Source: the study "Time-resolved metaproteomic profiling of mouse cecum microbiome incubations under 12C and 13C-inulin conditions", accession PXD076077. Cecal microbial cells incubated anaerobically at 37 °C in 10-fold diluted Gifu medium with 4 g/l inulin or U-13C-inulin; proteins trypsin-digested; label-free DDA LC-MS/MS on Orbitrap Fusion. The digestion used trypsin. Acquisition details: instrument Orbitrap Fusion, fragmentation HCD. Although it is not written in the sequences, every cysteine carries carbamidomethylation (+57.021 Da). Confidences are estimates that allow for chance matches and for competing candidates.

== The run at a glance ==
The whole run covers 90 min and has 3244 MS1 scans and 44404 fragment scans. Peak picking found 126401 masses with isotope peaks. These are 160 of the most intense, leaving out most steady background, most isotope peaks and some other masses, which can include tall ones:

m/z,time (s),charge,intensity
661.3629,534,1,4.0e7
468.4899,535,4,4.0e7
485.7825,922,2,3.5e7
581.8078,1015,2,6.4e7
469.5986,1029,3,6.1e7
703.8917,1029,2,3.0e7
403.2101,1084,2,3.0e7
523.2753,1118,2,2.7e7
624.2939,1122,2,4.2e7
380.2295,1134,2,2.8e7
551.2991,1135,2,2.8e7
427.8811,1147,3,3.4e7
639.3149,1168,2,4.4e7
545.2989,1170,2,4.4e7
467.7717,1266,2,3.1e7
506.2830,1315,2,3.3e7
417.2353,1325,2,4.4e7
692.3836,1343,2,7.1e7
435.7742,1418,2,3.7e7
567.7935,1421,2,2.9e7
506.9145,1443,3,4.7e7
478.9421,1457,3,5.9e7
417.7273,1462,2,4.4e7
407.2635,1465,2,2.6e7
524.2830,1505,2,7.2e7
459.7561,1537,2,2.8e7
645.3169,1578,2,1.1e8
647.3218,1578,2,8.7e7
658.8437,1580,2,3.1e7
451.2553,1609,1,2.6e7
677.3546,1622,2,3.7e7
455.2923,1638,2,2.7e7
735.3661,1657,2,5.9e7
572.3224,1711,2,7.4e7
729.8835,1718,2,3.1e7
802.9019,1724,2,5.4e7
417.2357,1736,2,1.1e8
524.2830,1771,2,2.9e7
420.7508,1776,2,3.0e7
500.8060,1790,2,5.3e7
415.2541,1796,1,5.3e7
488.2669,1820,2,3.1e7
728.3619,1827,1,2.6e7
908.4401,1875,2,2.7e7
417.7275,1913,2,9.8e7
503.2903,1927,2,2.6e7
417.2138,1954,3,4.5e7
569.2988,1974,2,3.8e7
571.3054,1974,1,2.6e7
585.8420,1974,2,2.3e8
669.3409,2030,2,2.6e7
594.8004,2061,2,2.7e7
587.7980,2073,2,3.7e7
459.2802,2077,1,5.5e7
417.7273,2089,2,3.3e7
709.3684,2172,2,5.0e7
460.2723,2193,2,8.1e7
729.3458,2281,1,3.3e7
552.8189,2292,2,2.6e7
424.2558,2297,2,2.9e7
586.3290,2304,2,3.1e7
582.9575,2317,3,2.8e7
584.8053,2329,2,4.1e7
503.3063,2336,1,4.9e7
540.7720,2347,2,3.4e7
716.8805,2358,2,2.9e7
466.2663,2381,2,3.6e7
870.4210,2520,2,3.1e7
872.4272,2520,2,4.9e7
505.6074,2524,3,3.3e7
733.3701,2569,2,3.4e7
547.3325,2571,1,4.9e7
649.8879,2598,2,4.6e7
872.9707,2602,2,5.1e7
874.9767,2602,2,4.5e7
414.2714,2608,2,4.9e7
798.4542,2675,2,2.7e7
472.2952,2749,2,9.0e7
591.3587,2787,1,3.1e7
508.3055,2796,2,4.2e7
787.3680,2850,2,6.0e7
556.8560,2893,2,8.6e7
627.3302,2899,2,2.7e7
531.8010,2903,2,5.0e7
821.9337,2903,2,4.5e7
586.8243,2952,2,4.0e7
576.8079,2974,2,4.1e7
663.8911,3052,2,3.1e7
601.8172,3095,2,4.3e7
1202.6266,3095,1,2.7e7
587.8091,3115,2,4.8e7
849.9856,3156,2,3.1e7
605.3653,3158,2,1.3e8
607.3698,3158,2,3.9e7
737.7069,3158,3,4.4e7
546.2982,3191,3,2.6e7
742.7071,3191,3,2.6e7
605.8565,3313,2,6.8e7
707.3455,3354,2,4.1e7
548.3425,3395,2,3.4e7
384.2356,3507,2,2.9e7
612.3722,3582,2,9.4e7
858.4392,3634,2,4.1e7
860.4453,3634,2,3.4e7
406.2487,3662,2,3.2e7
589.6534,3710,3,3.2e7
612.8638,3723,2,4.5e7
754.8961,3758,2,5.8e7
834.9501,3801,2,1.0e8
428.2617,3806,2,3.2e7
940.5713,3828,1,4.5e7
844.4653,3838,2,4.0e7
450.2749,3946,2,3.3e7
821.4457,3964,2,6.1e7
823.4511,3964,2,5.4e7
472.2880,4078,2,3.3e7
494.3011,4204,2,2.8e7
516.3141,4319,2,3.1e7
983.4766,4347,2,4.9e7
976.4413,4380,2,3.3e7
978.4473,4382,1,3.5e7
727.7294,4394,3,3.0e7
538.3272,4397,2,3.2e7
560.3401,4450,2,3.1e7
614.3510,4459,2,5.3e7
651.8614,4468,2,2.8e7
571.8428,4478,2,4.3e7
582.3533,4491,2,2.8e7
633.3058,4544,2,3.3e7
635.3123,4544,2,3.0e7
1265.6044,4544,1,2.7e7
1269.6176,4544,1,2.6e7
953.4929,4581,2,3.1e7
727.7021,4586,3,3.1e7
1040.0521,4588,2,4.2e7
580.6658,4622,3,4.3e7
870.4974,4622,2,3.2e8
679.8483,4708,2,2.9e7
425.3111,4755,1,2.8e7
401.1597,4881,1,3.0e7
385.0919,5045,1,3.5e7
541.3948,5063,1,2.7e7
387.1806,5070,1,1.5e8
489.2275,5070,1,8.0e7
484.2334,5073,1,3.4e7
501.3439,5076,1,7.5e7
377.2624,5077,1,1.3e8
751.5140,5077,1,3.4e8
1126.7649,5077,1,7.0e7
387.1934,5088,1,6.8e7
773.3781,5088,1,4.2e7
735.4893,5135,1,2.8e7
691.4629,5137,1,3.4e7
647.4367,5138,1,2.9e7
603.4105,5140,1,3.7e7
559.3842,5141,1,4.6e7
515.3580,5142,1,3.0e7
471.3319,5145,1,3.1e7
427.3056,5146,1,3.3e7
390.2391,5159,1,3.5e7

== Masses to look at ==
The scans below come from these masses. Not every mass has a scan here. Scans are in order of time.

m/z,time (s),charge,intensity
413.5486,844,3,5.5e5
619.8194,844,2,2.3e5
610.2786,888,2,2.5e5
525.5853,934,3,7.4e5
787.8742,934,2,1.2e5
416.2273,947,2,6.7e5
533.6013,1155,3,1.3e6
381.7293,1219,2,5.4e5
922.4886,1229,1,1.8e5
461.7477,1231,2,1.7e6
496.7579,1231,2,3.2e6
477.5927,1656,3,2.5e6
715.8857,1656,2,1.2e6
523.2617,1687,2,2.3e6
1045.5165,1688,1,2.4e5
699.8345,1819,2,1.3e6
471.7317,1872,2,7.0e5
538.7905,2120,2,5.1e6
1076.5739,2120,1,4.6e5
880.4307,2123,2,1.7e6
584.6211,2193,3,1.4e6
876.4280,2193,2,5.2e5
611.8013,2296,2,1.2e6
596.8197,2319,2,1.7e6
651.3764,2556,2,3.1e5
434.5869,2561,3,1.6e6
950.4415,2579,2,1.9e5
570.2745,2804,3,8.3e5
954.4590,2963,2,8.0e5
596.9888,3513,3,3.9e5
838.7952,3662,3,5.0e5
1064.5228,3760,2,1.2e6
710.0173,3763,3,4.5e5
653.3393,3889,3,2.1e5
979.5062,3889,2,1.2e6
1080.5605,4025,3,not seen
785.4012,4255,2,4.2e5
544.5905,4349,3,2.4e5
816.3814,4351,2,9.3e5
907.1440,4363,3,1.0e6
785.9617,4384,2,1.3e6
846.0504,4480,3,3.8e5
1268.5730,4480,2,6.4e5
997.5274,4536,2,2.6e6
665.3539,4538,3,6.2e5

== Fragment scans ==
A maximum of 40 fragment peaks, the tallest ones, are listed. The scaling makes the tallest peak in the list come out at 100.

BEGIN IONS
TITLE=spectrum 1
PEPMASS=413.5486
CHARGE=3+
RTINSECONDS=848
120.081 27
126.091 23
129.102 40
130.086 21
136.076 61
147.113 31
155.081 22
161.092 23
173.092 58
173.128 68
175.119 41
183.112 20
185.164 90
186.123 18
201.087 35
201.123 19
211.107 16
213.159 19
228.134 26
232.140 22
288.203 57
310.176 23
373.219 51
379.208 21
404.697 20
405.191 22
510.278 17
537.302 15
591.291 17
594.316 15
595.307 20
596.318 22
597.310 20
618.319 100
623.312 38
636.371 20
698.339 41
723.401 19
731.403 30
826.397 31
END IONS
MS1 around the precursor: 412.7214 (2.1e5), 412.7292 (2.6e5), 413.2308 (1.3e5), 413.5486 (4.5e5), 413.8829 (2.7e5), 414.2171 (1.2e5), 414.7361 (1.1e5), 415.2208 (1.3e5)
Likeliest peptide: AELVQGMHPTR (confidence 0.99)
Labelled peaks:
173.09  a2
175.12  y1
201.09  b2
373.22  y3
404.70  y7-18^2
405.19  y7-17^2
510.28  y4
623.31  y5-18
698.34  y6
826.40  y7

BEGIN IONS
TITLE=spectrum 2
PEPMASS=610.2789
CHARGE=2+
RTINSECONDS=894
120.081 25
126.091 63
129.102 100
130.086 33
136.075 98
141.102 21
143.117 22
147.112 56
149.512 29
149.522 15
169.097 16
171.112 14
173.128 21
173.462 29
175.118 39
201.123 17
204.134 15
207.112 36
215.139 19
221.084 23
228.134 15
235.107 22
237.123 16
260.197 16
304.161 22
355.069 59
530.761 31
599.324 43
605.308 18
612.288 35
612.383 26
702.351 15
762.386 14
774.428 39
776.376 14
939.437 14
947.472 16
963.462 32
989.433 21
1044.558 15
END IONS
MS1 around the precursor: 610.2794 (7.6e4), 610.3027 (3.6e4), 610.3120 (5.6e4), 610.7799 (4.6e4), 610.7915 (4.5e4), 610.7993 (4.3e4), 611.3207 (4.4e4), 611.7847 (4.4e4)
Likeliest peptide: PADM(+15.99)EAAEELK (confidence 0.55) or none of these (confidence 0.45)
Labelled peaks:
129.10  y1-18
130.09  y1-17
141.10  a2
147.11  y1
169.10  b2
260.20  y2

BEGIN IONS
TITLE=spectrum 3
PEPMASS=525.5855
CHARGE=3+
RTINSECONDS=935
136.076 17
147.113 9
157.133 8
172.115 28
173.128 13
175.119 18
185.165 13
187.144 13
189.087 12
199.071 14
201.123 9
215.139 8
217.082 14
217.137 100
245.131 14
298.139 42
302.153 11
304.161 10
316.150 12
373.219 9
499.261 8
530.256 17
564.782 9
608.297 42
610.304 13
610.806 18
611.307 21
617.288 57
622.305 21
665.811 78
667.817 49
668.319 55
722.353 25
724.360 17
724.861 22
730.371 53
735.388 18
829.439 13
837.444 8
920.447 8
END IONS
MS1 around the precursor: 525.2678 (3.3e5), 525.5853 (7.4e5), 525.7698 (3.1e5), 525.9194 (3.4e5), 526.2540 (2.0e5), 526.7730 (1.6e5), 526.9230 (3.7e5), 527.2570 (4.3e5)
Likeliest peptide: MLDSMQENPRPTR (confidence 0.99)
Labelled peaks:
175.12  y1
217.14  a2
245.13  b2
298.14  int. LDS-18
316.15  int. LDS
373.22  y3
499.26  y8^2
564.78  y9^2
608.30  y10^2
665.81  y11^2
722.35  y12^2

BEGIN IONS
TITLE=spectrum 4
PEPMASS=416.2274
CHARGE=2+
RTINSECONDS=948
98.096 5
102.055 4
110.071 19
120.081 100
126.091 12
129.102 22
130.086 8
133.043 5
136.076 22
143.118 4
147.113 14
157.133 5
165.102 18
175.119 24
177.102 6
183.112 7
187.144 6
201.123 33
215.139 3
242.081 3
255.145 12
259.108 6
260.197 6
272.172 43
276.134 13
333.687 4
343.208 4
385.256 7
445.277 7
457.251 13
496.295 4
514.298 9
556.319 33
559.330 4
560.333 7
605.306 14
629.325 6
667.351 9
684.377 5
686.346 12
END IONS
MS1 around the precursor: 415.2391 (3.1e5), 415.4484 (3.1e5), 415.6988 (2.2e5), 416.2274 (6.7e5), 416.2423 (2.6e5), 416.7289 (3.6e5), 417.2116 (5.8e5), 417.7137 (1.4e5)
Likeliest peptide: FQVNAPR (confidence 0.98)
Labelled peaks:
120.08  F immonium
175.12  y1
255.15  y2-17
259.11  b2-17
272.17  y2
276.13  b2
343.21  y3
457.25  y4
556.32  y5
667.35  y6-17
684.38  y6

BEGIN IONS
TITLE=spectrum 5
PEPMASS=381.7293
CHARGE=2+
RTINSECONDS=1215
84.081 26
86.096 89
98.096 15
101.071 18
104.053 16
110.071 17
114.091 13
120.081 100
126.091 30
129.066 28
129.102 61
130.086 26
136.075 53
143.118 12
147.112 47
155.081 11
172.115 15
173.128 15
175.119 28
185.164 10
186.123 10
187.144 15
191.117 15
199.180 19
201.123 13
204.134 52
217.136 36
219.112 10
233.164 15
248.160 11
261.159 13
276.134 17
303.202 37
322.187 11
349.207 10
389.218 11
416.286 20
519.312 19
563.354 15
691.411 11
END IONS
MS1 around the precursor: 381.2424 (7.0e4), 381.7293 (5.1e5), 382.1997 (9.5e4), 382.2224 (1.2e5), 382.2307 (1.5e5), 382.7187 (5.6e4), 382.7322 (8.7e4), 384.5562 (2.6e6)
Likeliest peptide: AGAFLVGK (confidence 0.99)
Labelled peaks:
84.08  K-17 immonium
86.10  L/I immonium
101.07  a2
120.08  F immonium
129.07  b2
129.10  y1-18
130.09  y1-17
147.11  y1
186.12  y2-18
191.12  int. AF-28
204.13  y2
219.11  int. AF
233.16  int. FL-28
261.16  int. FL
276.13  int. GAF
303.20  y3
389.22  int. GAFL
416.29  y4
563.35  y5
691.41  y7

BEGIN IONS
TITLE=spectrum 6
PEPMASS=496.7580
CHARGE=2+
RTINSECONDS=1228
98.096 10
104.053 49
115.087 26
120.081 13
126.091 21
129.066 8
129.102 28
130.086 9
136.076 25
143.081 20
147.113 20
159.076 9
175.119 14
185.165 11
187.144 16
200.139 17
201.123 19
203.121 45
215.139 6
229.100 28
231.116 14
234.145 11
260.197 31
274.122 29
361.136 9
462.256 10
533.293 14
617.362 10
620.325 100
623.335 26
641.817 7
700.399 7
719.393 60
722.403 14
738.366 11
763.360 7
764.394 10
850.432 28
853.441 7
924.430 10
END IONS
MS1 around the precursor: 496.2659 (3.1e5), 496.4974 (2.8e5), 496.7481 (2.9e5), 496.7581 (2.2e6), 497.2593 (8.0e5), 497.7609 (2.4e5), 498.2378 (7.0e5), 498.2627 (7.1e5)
Likeliest peptide: AAMVSASDLK (confidence 0.99)
Labelled peaks:
104.05  M immonium
115.09  a2
129.10  y1-18
130.09  y1-17
143.08  b2
147.11  y1
159.08  int. SA
203.12  int. MV-28
231.12  int. MV
260.20  y2
274.12  b3
361.14  int. SASD
462.26  y4
533.29  y5
620.33  y6
719.39  y7
850.43  y8

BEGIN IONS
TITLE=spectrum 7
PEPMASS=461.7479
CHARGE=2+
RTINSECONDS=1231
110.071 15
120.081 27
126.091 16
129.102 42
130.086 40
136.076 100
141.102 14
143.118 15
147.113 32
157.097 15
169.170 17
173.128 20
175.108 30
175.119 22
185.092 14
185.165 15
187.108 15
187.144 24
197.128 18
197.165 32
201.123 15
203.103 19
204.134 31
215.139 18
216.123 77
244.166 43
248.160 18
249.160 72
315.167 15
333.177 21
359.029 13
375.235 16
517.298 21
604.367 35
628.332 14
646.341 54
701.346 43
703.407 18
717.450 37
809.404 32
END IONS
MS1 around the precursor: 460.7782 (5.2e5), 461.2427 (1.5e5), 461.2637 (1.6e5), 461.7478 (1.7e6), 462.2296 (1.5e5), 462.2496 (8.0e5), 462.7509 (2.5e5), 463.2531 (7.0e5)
Likeliest peptide: LYEALEGK (confidence 0.95)
Labelled peaks:
129.10  y1-18
130.09  y1-17
136.08  Y immonium
147.11  y1
187.11  y2-17
204.13  y2
249.16  a2
315.17  y3-18
333.18  y3
517.30  y5
628.33  y6-18
646.34  y6
701.35  b6-18
809.40  y7

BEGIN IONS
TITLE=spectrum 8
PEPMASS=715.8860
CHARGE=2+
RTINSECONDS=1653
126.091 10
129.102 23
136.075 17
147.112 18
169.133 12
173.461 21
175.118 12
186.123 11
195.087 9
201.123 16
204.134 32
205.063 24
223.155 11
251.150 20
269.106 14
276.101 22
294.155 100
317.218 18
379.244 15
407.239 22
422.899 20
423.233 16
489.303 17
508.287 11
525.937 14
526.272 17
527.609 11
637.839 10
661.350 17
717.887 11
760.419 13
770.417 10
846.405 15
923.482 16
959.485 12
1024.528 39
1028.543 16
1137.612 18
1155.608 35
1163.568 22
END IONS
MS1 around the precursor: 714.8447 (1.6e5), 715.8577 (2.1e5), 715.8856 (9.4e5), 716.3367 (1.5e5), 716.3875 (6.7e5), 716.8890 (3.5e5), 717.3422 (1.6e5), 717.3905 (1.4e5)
Likeliest peptide: VGHLTYVGDATLGK (confidence 0.99)
Labelled peaks:
129.10  a2
136.08  Y immonium
147.11  y1
186.12  y2-18
195.09  int. GH
204.13  y2
223.16  int. HL-28
251.15  int. HL
294.16  b3
317.22  y3
379.24  a4
407.24  b4
489.30  y5
508.29  b5
637.84  y12^2
661.35  y7
760.42  y8
770.42  b7
923.48  y9
1024.53  y10
1137.61  y11

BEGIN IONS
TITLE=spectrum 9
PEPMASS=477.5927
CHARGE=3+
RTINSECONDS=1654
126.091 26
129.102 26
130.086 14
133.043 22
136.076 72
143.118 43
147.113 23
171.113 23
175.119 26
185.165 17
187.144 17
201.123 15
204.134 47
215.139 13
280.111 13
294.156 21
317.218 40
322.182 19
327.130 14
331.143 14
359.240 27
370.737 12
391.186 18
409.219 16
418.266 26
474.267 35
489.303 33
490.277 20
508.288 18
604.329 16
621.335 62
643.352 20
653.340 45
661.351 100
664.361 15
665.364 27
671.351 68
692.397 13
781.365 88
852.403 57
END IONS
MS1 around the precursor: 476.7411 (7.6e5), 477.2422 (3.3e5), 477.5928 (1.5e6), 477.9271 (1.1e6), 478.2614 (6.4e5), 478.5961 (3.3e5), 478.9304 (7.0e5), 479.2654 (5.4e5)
The same neutral mass as scan 8, in a different charge state and at about the same time. The peaks in common include that scan's b3, b5, y1, y2, y3, y5 and y7.
Likeliest peptide: VGHLTYVGDATLGK (confidence 0.99)
Labelled peaks:
129.10  a2
130.09  y1-17
136.08  Y immonium
143.12  int. LG-28
147.11  y1
171.11  int. LG
187.14  int. LT-28
201.12  y4-17^2
204.13  y2
215.14  int. LT
294.16  b3
317.22  y3
409.22  int. GHLT
418.27  y4
489.30  y5
490.28  b5-18
508.29  b5
604.33  y6
643.35  a6
653.34  b6-18
661.35  y7
671.35  b6

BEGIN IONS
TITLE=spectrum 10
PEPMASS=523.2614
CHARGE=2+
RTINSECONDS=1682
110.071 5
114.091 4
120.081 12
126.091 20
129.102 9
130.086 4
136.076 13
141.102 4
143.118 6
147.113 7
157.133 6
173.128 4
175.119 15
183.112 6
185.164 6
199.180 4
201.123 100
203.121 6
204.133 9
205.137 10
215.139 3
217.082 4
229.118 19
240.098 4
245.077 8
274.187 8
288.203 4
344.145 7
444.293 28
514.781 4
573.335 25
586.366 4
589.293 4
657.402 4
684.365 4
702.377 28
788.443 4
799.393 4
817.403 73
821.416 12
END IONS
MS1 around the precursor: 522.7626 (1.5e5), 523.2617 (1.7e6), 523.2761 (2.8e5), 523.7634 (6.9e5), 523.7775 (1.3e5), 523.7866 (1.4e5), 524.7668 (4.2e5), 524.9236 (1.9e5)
Likeliest peptide: DLDEEGIVR (confidence 0.95)
Labelled peaks:
175.12  y1
201.12  a2
217.08  int. DE-28
229.12  b2
245.08  int. DE
274.19  y2
344.15  b3
444.29  y4
573.34  y5
684.37  y6-18
702.38  y6
799.39  y7-18
817.40  y7

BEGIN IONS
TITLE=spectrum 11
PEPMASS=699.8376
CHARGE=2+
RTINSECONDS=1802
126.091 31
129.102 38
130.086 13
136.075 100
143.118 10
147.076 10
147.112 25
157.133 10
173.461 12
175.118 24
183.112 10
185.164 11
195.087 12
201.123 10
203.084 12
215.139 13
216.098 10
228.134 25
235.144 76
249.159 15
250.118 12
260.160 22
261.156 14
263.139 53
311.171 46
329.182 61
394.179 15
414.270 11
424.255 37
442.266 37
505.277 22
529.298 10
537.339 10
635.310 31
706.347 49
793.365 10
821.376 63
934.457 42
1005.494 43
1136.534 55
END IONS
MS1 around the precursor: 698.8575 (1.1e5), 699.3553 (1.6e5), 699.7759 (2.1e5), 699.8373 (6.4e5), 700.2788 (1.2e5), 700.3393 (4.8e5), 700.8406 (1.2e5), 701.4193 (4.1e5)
Likeliest peptide: YVMALDAGTTSNR (confidence 0.99)
Labelled peaks:
136.08  Y immonium
175.12  y1
203.08  int. MA
235.14  a2
263.14  b2
394.18  b3
635.31  y6
706.35  y7
934.46  y9
1005.49  y10
1136.53  y11

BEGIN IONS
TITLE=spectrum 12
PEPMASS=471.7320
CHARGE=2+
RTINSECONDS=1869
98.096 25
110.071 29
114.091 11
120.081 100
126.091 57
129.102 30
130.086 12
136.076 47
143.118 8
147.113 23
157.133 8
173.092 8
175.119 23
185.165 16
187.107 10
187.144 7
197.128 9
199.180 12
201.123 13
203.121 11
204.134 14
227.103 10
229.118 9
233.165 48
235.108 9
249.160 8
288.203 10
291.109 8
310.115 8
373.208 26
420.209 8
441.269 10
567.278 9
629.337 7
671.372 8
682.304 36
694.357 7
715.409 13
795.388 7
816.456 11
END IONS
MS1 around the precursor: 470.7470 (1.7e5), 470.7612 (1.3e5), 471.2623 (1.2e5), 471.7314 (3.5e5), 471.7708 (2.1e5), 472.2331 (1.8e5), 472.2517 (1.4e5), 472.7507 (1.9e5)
Likeliest peptide: FIDFSEGK (confidence 0.98)
Labelled peaks:
120.08  F immonium
129.10  y1-18
130.09  y1-17
147.11  y1
187.11  y2-17
204.13  y2
233.17  a2
420.21  y4
567.28  y5
682.30  y6
795.39  y7

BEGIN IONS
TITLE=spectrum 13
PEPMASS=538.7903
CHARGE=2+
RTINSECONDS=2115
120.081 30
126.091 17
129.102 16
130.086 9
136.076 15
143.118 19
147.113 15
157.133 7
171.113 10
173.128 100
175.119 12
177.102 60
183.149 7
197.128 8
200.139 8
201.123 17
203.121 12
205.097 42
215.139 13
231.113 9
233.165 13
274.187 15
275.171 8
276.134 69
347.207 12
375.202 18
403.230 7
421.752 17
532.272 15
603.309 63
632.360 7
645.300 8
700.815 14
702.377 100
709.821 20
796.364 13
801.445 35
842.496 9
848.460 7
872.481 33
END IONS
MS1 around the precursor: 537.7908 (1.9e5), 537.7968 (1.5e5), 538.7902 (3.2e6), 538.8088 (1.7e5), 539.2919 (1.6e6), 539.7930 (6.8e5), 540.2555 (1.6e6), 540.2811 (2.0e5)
Likeliest peptide: GFAVVAEEVR (confidence 0.99)
Labelled peaks:
120.08  F immonium
143.12  int. AV-28
171.11  int. AV
175.12  y1
177.10  a2
205.10  b2
274.19  y2
276.13  b3
347.21  a4
375.20  b4
403.23  y3
532.27  y4
603.31  y5
702.38  y6
801.45  y7
872.48  y8

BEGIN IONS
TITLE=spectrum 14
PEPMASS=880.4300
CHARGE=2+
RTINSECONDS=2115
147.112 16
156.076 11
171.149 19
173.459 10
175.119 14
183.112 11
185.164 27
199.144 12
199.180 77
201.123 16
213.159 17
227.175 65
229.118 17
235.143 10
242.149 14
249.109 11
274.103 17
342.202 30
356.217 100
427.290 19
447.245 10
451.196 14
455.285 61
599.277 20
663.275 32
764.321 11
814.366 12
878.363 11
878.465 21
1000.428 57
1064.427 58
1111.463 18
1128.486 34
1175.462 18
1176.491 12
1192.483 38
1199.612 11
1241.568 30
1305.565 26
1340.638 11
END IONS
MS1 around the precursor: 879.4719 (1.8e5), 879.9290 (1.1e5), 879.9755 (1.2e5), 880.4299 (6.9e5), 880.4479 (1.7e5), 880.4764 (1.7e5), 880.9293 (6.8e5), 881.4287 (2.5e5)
Likeliest peptide: LIEVIQGENTPDEM(+15.99)R (confidence 0.99)
Labelled peaks:
175.12  y1
185.16  int. VI-28
199.18  a2
201.12  int. EV-28
213.16  int. VI
227.18  b2
229.12  int. EV
242.15  int. IQ
342.20  int. IEV
356.22  b3
427.29  a4
451.20  y3
455.29  b4
599.28  y5-64
663.28  y5
764.32  y6
814.37  y7-64
878.36  y7
1000.43  y9-64
1064.43  y9
1128.49  y10-64
1175.46  y10-17
1192.48  y10
1241.57  y11-64
1305.57  y11
1340.64  y12-64

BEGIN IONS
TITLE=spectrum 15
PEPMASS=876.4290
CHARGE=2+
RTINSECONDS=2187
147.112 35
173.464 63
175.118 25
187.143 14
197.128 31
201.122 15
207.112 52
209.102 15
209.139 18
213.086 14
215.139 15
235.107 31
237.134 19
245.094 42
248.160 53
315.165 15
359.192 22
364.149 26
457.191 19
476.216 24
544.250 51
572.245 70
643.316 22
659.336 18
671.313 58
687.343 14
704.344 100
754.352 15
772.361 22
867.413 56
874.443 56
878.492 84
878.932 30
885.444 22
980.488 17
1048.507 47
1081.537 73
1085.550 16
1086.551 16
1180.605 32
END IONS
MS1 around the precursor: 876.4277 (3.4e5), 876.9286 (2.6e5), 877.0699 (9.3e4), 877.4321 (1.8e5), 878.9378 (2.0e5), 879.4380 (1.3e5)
Likeliest peptide: SFEAHVTLYPTEETK (confidence 0.99)
Labelled peaks:
147.11  y1
187.14  int. TL-28
197.13  int. TL-18
201.12  int. VT
207.11  a2
209.10  int. AH
209.14  int. HV-28
215.14  int. TL
235.11  b2
237.13  int. HV
248.16  y2
359.19  y3-18
364.15  b3
457.19  int. PTEE
544.25  a5
572.25  b5
643.32  a6
659.34  y11^2
671.31  b6
704.34  y6
754.35  b7-18
772.36  b7
867.41  y7
885.44  b8
980.49  y8
1048.51  b9
1081.54  y9
1180.61  y10

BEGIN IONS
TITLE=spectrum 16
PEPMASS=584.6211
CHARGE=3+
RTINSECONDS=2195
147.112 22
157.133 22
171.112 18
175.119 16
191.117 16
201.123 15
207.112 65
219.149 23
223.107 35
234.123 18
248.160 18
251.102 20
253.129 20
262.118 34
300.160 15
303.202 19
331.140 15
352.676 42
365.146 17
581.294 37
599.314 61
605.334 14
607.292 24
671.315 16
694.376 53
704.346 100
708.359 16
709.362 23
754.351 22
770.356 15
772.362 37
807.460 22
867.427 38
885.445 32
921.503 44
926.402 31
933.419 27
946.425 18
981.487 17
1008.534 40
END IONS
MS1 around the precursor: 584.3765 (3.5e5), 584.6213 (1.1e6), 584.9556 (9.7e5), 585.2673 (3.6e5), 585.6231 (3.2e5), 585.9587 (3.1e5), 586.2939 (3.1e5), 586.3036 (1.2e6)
The same neutral mass as scan 15, at another charge and at about the same time. The peaks in common include that scan's b6, b7, b8, y1, y2 and y6.
Likeliest peptide: SFEAHVTLYPTEETK (confidence 0.99)
Labelled peaks:
147.11  y1
207.11  a2
248.16  y2
352.68  y6^2
607.29  y5
671.32  b6
704.35  y6
754.35  b7-18
772.36  b7
867.43  b8-18
885.45  b8

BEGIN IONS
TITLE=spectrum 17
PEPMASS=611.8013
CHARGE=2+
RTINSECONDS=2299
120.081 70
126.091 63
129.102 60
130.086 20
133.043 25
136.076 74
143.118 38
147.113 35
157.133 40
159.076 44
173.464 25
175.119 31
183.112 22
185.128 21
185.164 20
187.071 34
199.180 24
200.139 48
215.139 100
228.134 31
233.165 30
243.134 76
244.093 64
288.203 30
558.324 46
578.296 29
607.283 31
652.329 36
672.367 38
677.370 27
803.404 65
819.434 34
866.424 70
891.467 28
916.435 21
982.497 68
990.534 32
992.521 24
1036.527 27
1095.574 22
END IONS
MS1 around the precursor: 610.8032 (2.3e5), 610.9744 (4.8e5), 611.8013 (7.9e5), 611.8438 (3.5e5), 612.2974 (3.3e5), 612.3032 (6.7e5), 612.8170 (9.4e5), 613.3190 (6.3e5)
Likeliest peptide: DAGLDVYDQVK (confidence 0.99)
Labelled peaks:
129.10  y1-18
130.09  y1-17
136.08  Y immonium
147.11  y1
159.08  a2
187.07  b2
244.09  b3
652.33  y5
866.42  y7
1036.53  y9

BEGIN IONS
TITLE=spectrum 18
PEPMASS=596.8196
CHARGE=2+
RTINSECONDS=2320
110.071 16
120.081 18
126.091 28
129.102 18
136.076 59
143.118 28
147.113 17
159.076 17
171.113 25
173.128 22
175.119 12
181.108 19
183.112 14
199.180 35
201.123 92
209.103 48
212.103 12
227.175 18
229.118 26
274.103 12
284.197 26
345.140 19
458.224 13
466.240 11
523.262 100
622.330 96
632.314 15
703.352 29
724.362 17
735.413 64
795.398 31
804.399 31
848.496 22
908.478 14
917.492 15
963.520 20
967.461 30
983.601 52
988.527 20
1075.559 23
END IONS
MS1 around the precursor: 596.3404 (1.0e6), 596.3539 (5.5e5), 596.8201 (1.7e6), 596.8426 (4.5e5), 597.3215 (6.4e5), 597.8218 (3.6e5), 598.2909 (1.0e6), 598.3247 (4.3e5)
Likeliest peptide: ASADLLVGAYGR (confidence 0.99)
Labelled peaks:
136.08  Y immonium
159.08  b2
175.12  y1
212.10  b3-18
274.10  int. SAD
345.14  b4
458.22  b5
466.24  y4
523.26  y5
622.33  y6
735.41  y7
848.50  y8
963.52  y9
Further peaks fit a co-eluting peptide: AVLLATGGFGASK (2+), giving y1 147.11, b2 171.11, b3 284.20, y8 724.36, y9 795.40, y10 908.48

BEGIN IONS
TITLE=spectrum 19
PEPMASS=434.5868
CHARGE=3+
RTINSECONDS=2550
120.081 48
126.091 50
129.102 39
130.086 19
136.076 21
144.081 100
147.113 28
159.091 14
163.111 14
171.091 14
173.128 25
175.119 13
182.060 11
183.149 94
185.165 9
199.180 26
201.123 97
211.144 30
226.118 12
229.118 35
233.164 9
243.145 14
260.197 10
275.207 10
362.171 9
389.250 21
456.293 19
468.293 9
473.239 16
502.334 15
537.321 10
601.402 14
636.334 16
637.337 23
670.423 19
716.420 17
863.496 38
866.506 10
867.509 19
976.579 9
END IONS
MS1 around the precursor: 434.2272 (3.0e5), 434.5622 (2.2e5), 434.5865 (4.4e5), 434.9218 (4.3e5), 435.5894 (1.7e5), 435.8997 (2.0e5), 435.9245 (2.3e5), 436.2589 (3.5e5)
Likeliest peptide: VEPIFDVINKK (confidence 0.99)
Labelled peaks:
120.08  F immonium
129.10  y1-18
130.09  y1-17
147.11  y1
201.12  a2
229.12  b2
275.21  y2
362.17  int. FDV
389.25  y3
473.24  int. PIFD
502.33  y4
537.32  y9^2
601.40  y5
863.50  y7
976.58  y8

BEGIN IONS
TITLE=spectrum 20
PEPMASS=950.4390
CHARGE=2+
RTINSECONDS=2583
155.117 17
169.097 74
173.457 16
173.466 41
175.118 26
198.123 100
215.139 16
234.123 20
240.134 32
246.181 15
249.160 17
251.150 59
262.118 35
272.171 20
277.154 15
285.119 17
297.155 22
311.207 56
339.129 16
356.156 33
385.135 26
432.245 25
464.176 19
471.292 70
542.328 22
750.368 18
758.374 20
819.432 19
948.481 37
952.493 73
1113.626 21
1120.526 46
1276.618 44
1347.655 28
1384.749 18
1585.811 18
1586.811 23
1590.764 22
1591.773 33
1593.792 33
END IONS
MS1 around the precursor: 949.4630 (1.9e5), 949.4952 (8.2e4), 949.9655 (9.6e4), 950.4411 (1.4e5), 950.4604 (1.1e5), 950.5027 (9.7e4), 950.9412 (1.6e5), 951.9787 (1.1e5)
Likeliest peptide: none found

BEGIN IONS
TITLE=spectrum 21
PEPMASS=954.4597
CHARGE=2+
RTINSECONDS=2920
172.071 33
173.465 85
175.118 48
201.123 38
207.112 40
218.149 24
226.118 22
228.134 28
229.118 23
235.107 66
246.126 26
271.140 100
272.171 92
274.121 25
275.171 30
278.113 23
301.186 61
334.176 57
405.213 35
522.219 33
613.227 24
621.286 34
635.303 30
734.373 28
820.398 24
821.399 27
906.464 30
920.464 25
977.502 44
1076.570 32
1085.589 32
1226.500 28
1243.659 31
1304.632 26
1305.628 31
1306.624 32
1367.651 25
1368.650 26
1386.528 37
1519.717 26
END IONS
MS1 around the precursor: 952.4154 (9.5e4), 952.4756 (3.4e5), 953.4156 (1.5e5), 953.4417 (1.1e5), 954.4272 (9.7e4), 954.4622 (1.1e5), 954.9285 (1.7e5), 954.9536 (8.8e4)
Likeliest peptide: YGM(+15.99)KGN(+0.98)YVAGANIAGFEK as its M+1 isotope (confidence 0.30) or YGM(+15.99)KGNYVAGANIAGFEK as its M+2 isotope (confidence 0.25) or none of these (confidence 0.45)
Deamidation and a 13C precursor both add about 1 Da.
Labelled peaks for the first candidate:
405.21  y3-18
906.46  y9
977.50  y10
1076.57  y11
1226.50  b12-17

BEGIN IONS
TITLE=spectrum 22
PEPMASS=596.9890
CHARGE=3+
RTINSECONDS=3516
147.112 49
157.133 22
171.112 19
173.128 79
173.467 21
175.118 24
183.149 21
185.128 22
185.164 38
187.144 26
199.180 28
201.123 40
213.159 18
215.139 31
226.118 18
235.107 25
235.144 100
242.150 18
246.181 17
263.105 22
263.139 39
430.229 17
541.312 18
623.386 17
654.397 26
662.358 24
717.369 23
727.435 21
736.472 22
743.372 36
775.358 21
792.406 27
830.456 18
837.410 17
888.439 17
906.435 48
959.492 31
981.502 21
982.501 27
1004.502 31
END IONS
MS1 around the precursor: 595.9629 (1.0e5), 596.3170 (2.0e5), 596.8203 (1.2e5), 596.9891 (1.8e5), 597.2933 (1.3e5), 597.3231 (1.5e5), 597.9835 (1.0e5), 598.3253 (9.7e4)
Likeliest peptide: IGYVHFLPETLEGSVK (confidence 0.90)
Labelled peaks:
147.11  y1
171.11  b2
246.18  y2
717.37  b6
830.46  b7

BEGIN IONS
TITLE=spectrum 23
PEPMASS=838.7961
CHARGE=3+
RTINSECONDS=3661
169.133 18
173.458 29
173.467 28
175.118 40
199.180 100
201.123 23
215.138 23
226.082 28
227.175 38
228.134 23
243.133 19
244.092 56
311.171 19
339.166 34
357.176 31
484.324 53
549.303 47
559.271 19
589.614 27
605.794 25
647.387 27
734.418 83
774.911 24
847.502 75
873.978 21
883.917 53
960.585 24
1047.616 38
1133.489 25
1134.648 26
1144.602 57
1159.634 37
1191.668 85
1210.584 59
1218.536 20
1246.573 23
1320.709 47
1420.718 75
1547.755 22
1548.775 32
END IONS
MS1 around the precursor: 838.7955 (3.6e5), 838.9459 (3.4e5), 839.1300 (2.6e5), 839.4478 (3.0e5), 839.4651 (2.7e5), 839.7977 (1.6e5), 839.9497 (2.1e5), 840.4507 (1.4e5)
Likeliest peptide: LIGEQQVVVKPLPDYVNNYGIR (confidence 0.90)
Labelled peaks:
175.12  y1
199.18  a2
227.18  b2
605.79  y10^2
774.91  y13^2
873.98  y15^2
1144.60  y20^2
1210.58  y10
1420.72  y12

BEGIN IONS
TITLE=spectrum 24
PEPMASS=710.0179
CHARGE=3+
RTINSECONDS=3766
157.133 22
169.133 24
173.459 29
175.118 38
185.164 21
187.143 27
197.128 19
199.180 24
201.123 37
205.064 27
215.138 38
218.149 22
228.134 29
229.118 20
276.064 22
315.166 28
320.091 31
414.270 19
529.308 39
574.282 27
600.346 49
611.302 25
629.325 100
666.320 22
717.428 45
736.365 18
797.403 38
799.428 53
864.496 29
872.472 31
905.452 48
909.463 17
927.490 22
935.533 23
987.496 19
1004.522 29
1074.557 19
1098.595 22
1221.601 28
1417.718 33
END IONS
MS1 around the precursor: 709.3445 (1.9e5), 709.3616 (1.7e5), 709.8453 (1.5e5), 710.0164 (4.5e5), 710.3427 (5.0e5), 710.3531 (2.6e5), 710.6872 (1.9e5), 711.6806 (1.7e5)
Likeliest peptide: ITGLDPAEPCFQGLPEEVR (confidence 0.90)
Labelled peaks:
175.12  y1
187.14  a2
197.13  b2-18
215.14  b2
315.17  y5^2
629.33  y5
666.32  y11^2
797.40  b8
799.43  y7
927.49  y8
1074.56  y9

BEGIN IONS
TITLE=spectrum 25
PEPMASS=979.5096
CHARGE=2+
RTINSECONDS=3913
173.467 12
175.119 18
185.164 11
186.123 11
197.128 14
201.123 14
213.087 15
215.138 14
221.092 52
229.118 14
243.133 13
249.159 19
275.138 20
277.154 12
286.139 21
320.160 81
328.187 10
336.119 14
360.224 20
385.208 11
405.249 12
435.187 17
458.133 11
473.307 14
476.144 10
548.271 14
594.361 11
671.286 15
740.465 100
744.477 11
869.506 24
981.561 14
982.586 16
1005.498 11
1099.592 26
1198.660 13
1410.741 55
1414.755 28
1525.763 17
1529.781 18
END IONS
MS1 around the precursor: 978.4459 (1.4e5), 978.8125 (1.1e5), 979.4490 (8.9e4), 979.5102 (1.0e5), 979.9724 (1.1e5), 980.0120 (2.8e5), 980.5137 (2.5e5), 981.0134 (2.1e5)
Likeliest peptide: YGVIDPDSEIEPGLINVK (confidence 0.99)
Labelled peaks:
201.12  int. ID-28
213.09  int. DP
215.14  int. EI-28
221.09  b2
229.12  int. ID
243.13  int. EI
320.16  b3
328.19  int. VID
360.22  y3
385.21  int. GVID
473.31  y4
548.27  b5
594.36  int. PGLINV
671.29  int. PDSEIE
740.47  y7
869.51  y8
982.59  y9
1198.66  y11
1410.74  y13
1525.76  y14

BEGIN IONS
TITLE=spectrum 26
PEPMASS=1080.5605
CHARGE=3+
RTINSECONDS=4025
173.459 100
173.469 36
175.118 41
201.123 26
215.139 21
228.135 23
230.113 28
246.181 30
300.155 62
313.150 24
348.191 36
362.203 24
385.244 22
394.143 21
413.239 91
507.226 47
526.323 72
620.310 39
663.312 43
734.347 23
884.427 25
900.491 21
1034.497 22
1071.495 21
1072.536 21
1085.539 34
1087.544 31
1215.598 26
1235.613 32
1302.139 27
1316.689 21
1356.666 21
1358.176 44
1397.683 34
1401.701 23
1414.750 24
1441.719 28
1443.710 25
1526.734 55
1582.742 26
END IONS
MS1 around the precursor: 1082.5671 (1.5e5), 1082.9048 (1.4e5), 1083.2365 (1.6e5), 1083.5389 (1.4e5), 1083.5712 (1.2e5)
Likeliest peptide: AIDLILEN(+0.98)GKPGEVYNIGGHNEMANIDIVK as its M+2 isotope (confidence 0.55) or AIDLILENGKPGEVYNIGGHNEMANIDIVK as its M+3 isotope (confidence 0.05) or none of these (confidence 0.40)
Deamidation and a 13C precursor both add about 1 Da.
Labelled peaks for the first candidate:
228.14  int. IGG
246.18  y2
300.16  b3
385.24  a4
413.24  b4
526.32  b5
1085.54  y20^2
1235.61  y23^2
1356.67  y25^2
1397.68  y13

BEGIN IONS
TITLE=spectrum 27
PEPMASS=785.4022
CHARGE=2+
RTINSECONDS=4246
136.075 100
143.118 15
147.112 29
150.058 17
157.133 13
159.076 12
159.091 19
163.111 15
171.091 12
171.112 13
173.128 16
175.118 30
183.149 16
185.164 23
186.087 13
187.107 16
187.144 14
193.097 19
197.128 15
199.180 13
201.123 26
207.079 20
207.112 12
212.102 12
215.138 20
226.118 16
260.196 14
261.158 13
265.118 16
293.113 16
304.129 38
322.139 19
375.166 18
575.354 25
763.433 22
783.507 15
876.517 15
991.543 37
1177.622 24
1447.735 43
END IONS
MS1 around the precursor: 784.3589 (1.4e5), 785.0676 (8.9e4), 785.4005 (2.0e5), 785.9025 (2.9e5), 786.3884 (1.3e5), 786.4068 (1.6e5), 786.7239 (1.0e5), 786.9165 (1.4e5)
Likeliest peptide: GYTAWDITSPAFLK (confidence 0.99)
Labelled peaks:
136.08  Y immonium
147.11  y1
159.09  W immonium
187.14  int. IT-28
193.10  a2
197.13  int. IT-18
215.14  int. IT
260.20  y2
261.16  int. FL
265.12  int. YT
304.13  b3-18
322.14  b3
375.17  b4-18
575.35  y5
763.43  y7
876.52  y8
991.54  y9
1177.62  y10

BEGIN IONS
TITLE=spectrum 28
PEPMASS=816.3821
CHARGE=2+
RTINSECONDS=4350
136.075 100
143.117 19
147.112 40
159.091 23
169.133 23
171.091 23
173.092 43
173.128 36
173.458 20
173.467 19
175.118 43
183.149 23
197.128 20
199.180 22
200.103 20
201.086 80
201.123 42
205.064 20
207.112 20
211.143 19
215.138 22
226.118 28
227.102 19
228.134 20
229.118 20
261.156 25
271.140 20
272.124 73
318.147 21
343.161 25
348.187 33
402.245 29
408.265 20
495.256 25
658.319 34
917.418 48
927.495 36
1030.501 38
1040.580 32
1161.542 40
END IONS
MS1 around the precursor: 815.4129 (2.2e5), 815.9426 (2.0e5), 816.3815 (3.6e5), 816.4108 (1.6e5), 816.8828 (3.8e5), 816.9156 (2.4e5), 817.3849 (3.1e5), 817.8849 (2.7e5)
Likeliest peptide: AEAAQMLMQYFSNK (confidence 0.99)
Labelled peaks:
136.08  Y immonium
147.11  y1
173.09  a2
200.10  int. AQ
201.09  b2
261.16  y2
271.14  int. AAQ
272.12  b3
343.16  b4
348.19  y3
495.26  y4
658.32  y5
917.42  y7
1030.50  y8
1161.54  y9

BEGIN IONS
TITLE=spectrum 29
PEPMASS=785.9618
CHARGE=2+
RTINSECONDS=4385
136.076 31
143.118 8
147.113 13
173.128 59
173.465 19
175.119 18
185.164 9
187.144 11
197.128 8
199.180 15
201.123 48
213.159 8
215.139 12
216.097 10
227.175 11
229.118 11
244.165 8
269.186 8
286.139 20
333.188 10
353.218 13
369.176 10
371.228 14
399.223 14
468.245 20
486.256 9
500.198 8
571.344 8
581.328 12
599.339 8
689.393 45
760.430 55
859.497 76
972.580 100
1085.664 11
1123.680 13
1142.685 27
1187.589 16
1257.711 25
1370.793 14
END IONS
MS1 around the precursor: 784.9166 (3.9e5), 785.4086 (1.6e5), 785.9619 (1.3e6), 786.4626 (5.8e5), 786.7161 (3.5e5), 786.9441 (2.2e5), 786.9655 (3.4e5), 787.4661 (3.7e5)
Likeliest peptide: TVLDGIIVAGSLVGTR (confidence 0.99)
Labelled peaks:
173.13  a2
175.12  y1
185.16  int. VL-28
199.18  int. II-28
201.12  b2
213.16  int. VL
216.10  int. AGS
227.18  int. II
229.12  int. LD
286.14  int. LDG
333.19  y3
371.23  int. LVGT
399.22  int. LDGI
468.25  b5-18
486.26  b5
571.34  a6
581.33  b6-18
599.34  b6
689.39  y7
760.43  y8
859.50  y9
972.58  y10
1085.66  y11
1142.69  y12
1257.71  y13
1370.79  y14

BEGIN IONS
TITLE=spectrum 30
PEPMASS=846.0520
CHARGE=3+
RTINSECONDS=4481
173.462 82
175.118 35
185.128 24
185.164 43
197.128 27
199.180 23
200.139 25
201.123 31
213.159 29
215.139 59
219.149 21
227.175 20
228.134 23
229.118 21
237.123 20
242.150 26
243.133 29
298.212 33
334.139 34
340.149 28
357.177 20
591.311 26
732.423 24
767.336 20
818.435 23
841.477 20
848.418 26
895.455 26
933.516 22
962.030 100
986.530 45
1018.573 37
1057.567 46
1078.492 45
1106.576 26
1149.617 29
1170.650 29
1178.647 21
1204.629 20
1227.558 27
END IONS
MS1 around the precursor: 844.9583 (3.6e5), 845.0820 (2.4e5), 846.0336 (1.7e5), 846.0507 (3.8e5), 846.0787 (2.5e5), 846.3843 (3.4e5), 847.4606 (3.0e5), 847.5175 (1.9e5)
Likeliest peptide: ADFVACSNPAYLDTYDMVQDLK (confidence 0.60) or none of these (confidence 0.40)
Labelled peaks:
334.14  b3
848.42  y7
1227.56  y10

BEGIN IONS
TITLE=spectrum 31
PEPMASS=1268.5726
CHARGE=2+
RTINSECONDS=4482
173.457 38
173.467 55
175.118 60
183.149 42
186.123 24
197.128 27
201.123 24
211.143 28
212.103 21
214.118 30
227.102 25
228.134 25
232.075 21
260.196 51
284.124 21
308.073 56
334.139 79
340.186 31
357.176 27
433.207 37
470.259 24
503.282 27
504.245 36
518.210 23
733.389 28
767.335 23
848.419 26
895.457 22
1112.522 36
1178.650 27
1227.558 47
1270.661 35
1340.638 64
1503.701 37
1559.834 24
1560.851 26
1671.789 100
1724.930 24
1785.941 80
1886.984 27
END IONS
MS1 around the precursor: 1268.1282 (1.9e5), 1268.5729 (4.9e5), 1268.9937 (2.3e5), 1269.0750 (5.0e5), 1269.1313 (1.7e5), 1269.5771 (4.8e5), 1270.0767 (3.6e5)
Likeliest peptide: ADFVACSNPAYLDTYDMVQDLK (confidence 0.99)
Labelled peaks:
260.20  y2
334.14  b3
357.18  int. QDL
433.21  b4
503.28  y4
504.25  b5
733.39  y6
848.42  y7
1112.52  y9
1227.56  y10
1340.64  y11
1503.70  y12
1671.79  y14

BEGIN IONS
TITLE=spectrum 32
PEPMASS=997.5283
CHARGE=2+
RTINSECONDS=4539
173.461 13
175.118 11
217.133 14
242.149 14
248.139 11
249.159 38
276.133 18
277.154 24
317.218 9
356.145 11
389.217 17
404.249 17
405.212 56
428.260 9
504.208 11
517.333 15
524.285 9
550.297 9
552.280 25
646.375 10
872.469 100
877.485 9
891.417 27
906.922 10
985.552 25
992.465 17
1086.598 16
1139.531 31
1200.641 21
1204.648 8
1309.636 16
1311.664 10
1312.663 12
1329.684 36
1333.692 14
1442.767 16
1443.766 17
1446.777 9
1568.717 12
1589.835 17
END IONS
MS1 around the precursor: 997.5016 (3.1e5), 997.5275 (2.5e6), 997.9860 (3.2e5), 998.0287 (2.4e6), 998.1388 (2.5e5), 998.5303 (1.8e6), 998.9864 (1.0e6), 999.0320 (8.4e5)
Likeliest peptide: YLQFIENTLPEELSGIK (confidence 0.99)
Labelled peaks:
242.15  int. LQ
248.14  int. QF-28
249.16  a2
276.13  int. QF
277.15  b2
317.22  y3
356.15  int. PEE
389.22  int. LQF
404.25  y4
405.21  b3
517.33  y5
524.29  a4
552.28  b4
646.38  y6
872.47  y8
891.42  b7-17
985.55  y9
992.47  b8-17
1086.60  y10
1200.64  y11
1311.66  y12-18
1312.66  y12-17
1329.68  y12
1442.77  y13
1443.77  y13 13C
1589.84  y14

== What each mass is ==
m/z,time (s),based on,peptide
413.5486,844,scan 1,AELVQGMHPTR
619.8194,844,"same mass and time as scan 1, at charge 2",AELVQGMHPTR
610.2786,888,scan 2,PADM(+15.99)EAAEELK (uncertain)
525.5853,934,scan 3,MLDSMQENPRPTR
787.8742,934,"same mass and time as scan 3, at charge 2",MLDSMQENPRPTR
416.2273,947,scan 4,FQVNAPR
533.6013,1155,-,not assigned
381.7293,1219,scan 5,AGAFLVGK
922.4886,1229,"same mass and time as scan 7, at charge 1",LYEALEGK
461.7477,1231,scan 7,LYEALEGK
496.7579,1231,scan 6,AAMVSASDLK
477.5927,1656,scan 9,VGHLTYVGDATLGK
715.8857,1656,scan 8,VGHLTYVGDATLGK
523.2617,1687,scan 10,DLDEEGIVR
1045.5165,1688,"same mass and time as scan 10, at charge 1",DLDEEGIVR
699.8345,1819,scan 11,YVMALDAGTTSNR
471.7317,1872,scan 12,FIDFSEGK
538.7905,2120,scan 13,GFAVVAEEVR
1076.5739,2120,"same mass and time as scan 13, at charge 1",GFAVVAEEVR
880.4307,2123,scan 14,LIEVIQGENTPDEM(+15.99)R
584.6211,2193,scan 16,SFEAHVTLYPTEETK
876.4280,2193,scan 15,SFEAHVTLYPTEETK
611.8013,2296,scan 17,DAGLDVYDQVK
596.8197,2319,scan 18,ASADLLVGAYGR
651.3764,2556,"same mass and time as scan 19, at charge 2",VEPIFDVINKK
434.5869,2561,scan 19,VEPIFDVINKK
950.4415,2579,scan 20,not assigned
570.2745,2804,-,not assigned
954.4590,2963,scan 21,YGM(+15.99)KGN(+0.98)YVAGANIAGFEK as its M+1 isotope (only a guess)
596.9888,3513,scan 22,IGYVHFLPETLEGSVK
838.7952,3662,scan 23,LIGEQQVVVKPLPDYVNNYGIR
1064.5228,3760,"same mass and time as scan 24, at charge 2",ITGLDPAEPCFQGLPEEVR
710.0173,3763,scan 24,ITGLDPAEPCFQGLPEEVR
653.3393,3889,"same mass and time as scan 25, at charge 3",YGVIDPDSEIEPGLINVK
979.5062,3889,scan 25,YGVIDPDSEIEPGLINVK
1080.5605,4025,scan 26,AIDLILEN(+0.98)GKPGEVYNIGGHNEMANIDIVK as its M+2 isotope (uncertain)
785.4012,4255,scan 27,GYTAWDITSPAFLK
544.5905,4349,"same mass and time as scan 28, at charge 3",AEAAQMLMQYFSNK
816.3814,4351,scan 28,AEAAQMLMQYFSNK
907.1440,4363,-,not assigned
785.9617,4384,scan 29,TVLDGIIVAGSLVGTR
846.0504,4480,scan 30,ADFVACSNPAYLDTYDMVQDLK (uncertain)
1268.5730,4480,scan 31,ADFVACSNPAYLDTYDMVQDLK
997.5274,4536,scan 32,YLQFIENTLPEELSGIK
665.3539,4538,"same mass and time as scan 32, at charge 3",YLQFIENTLPEELSGIK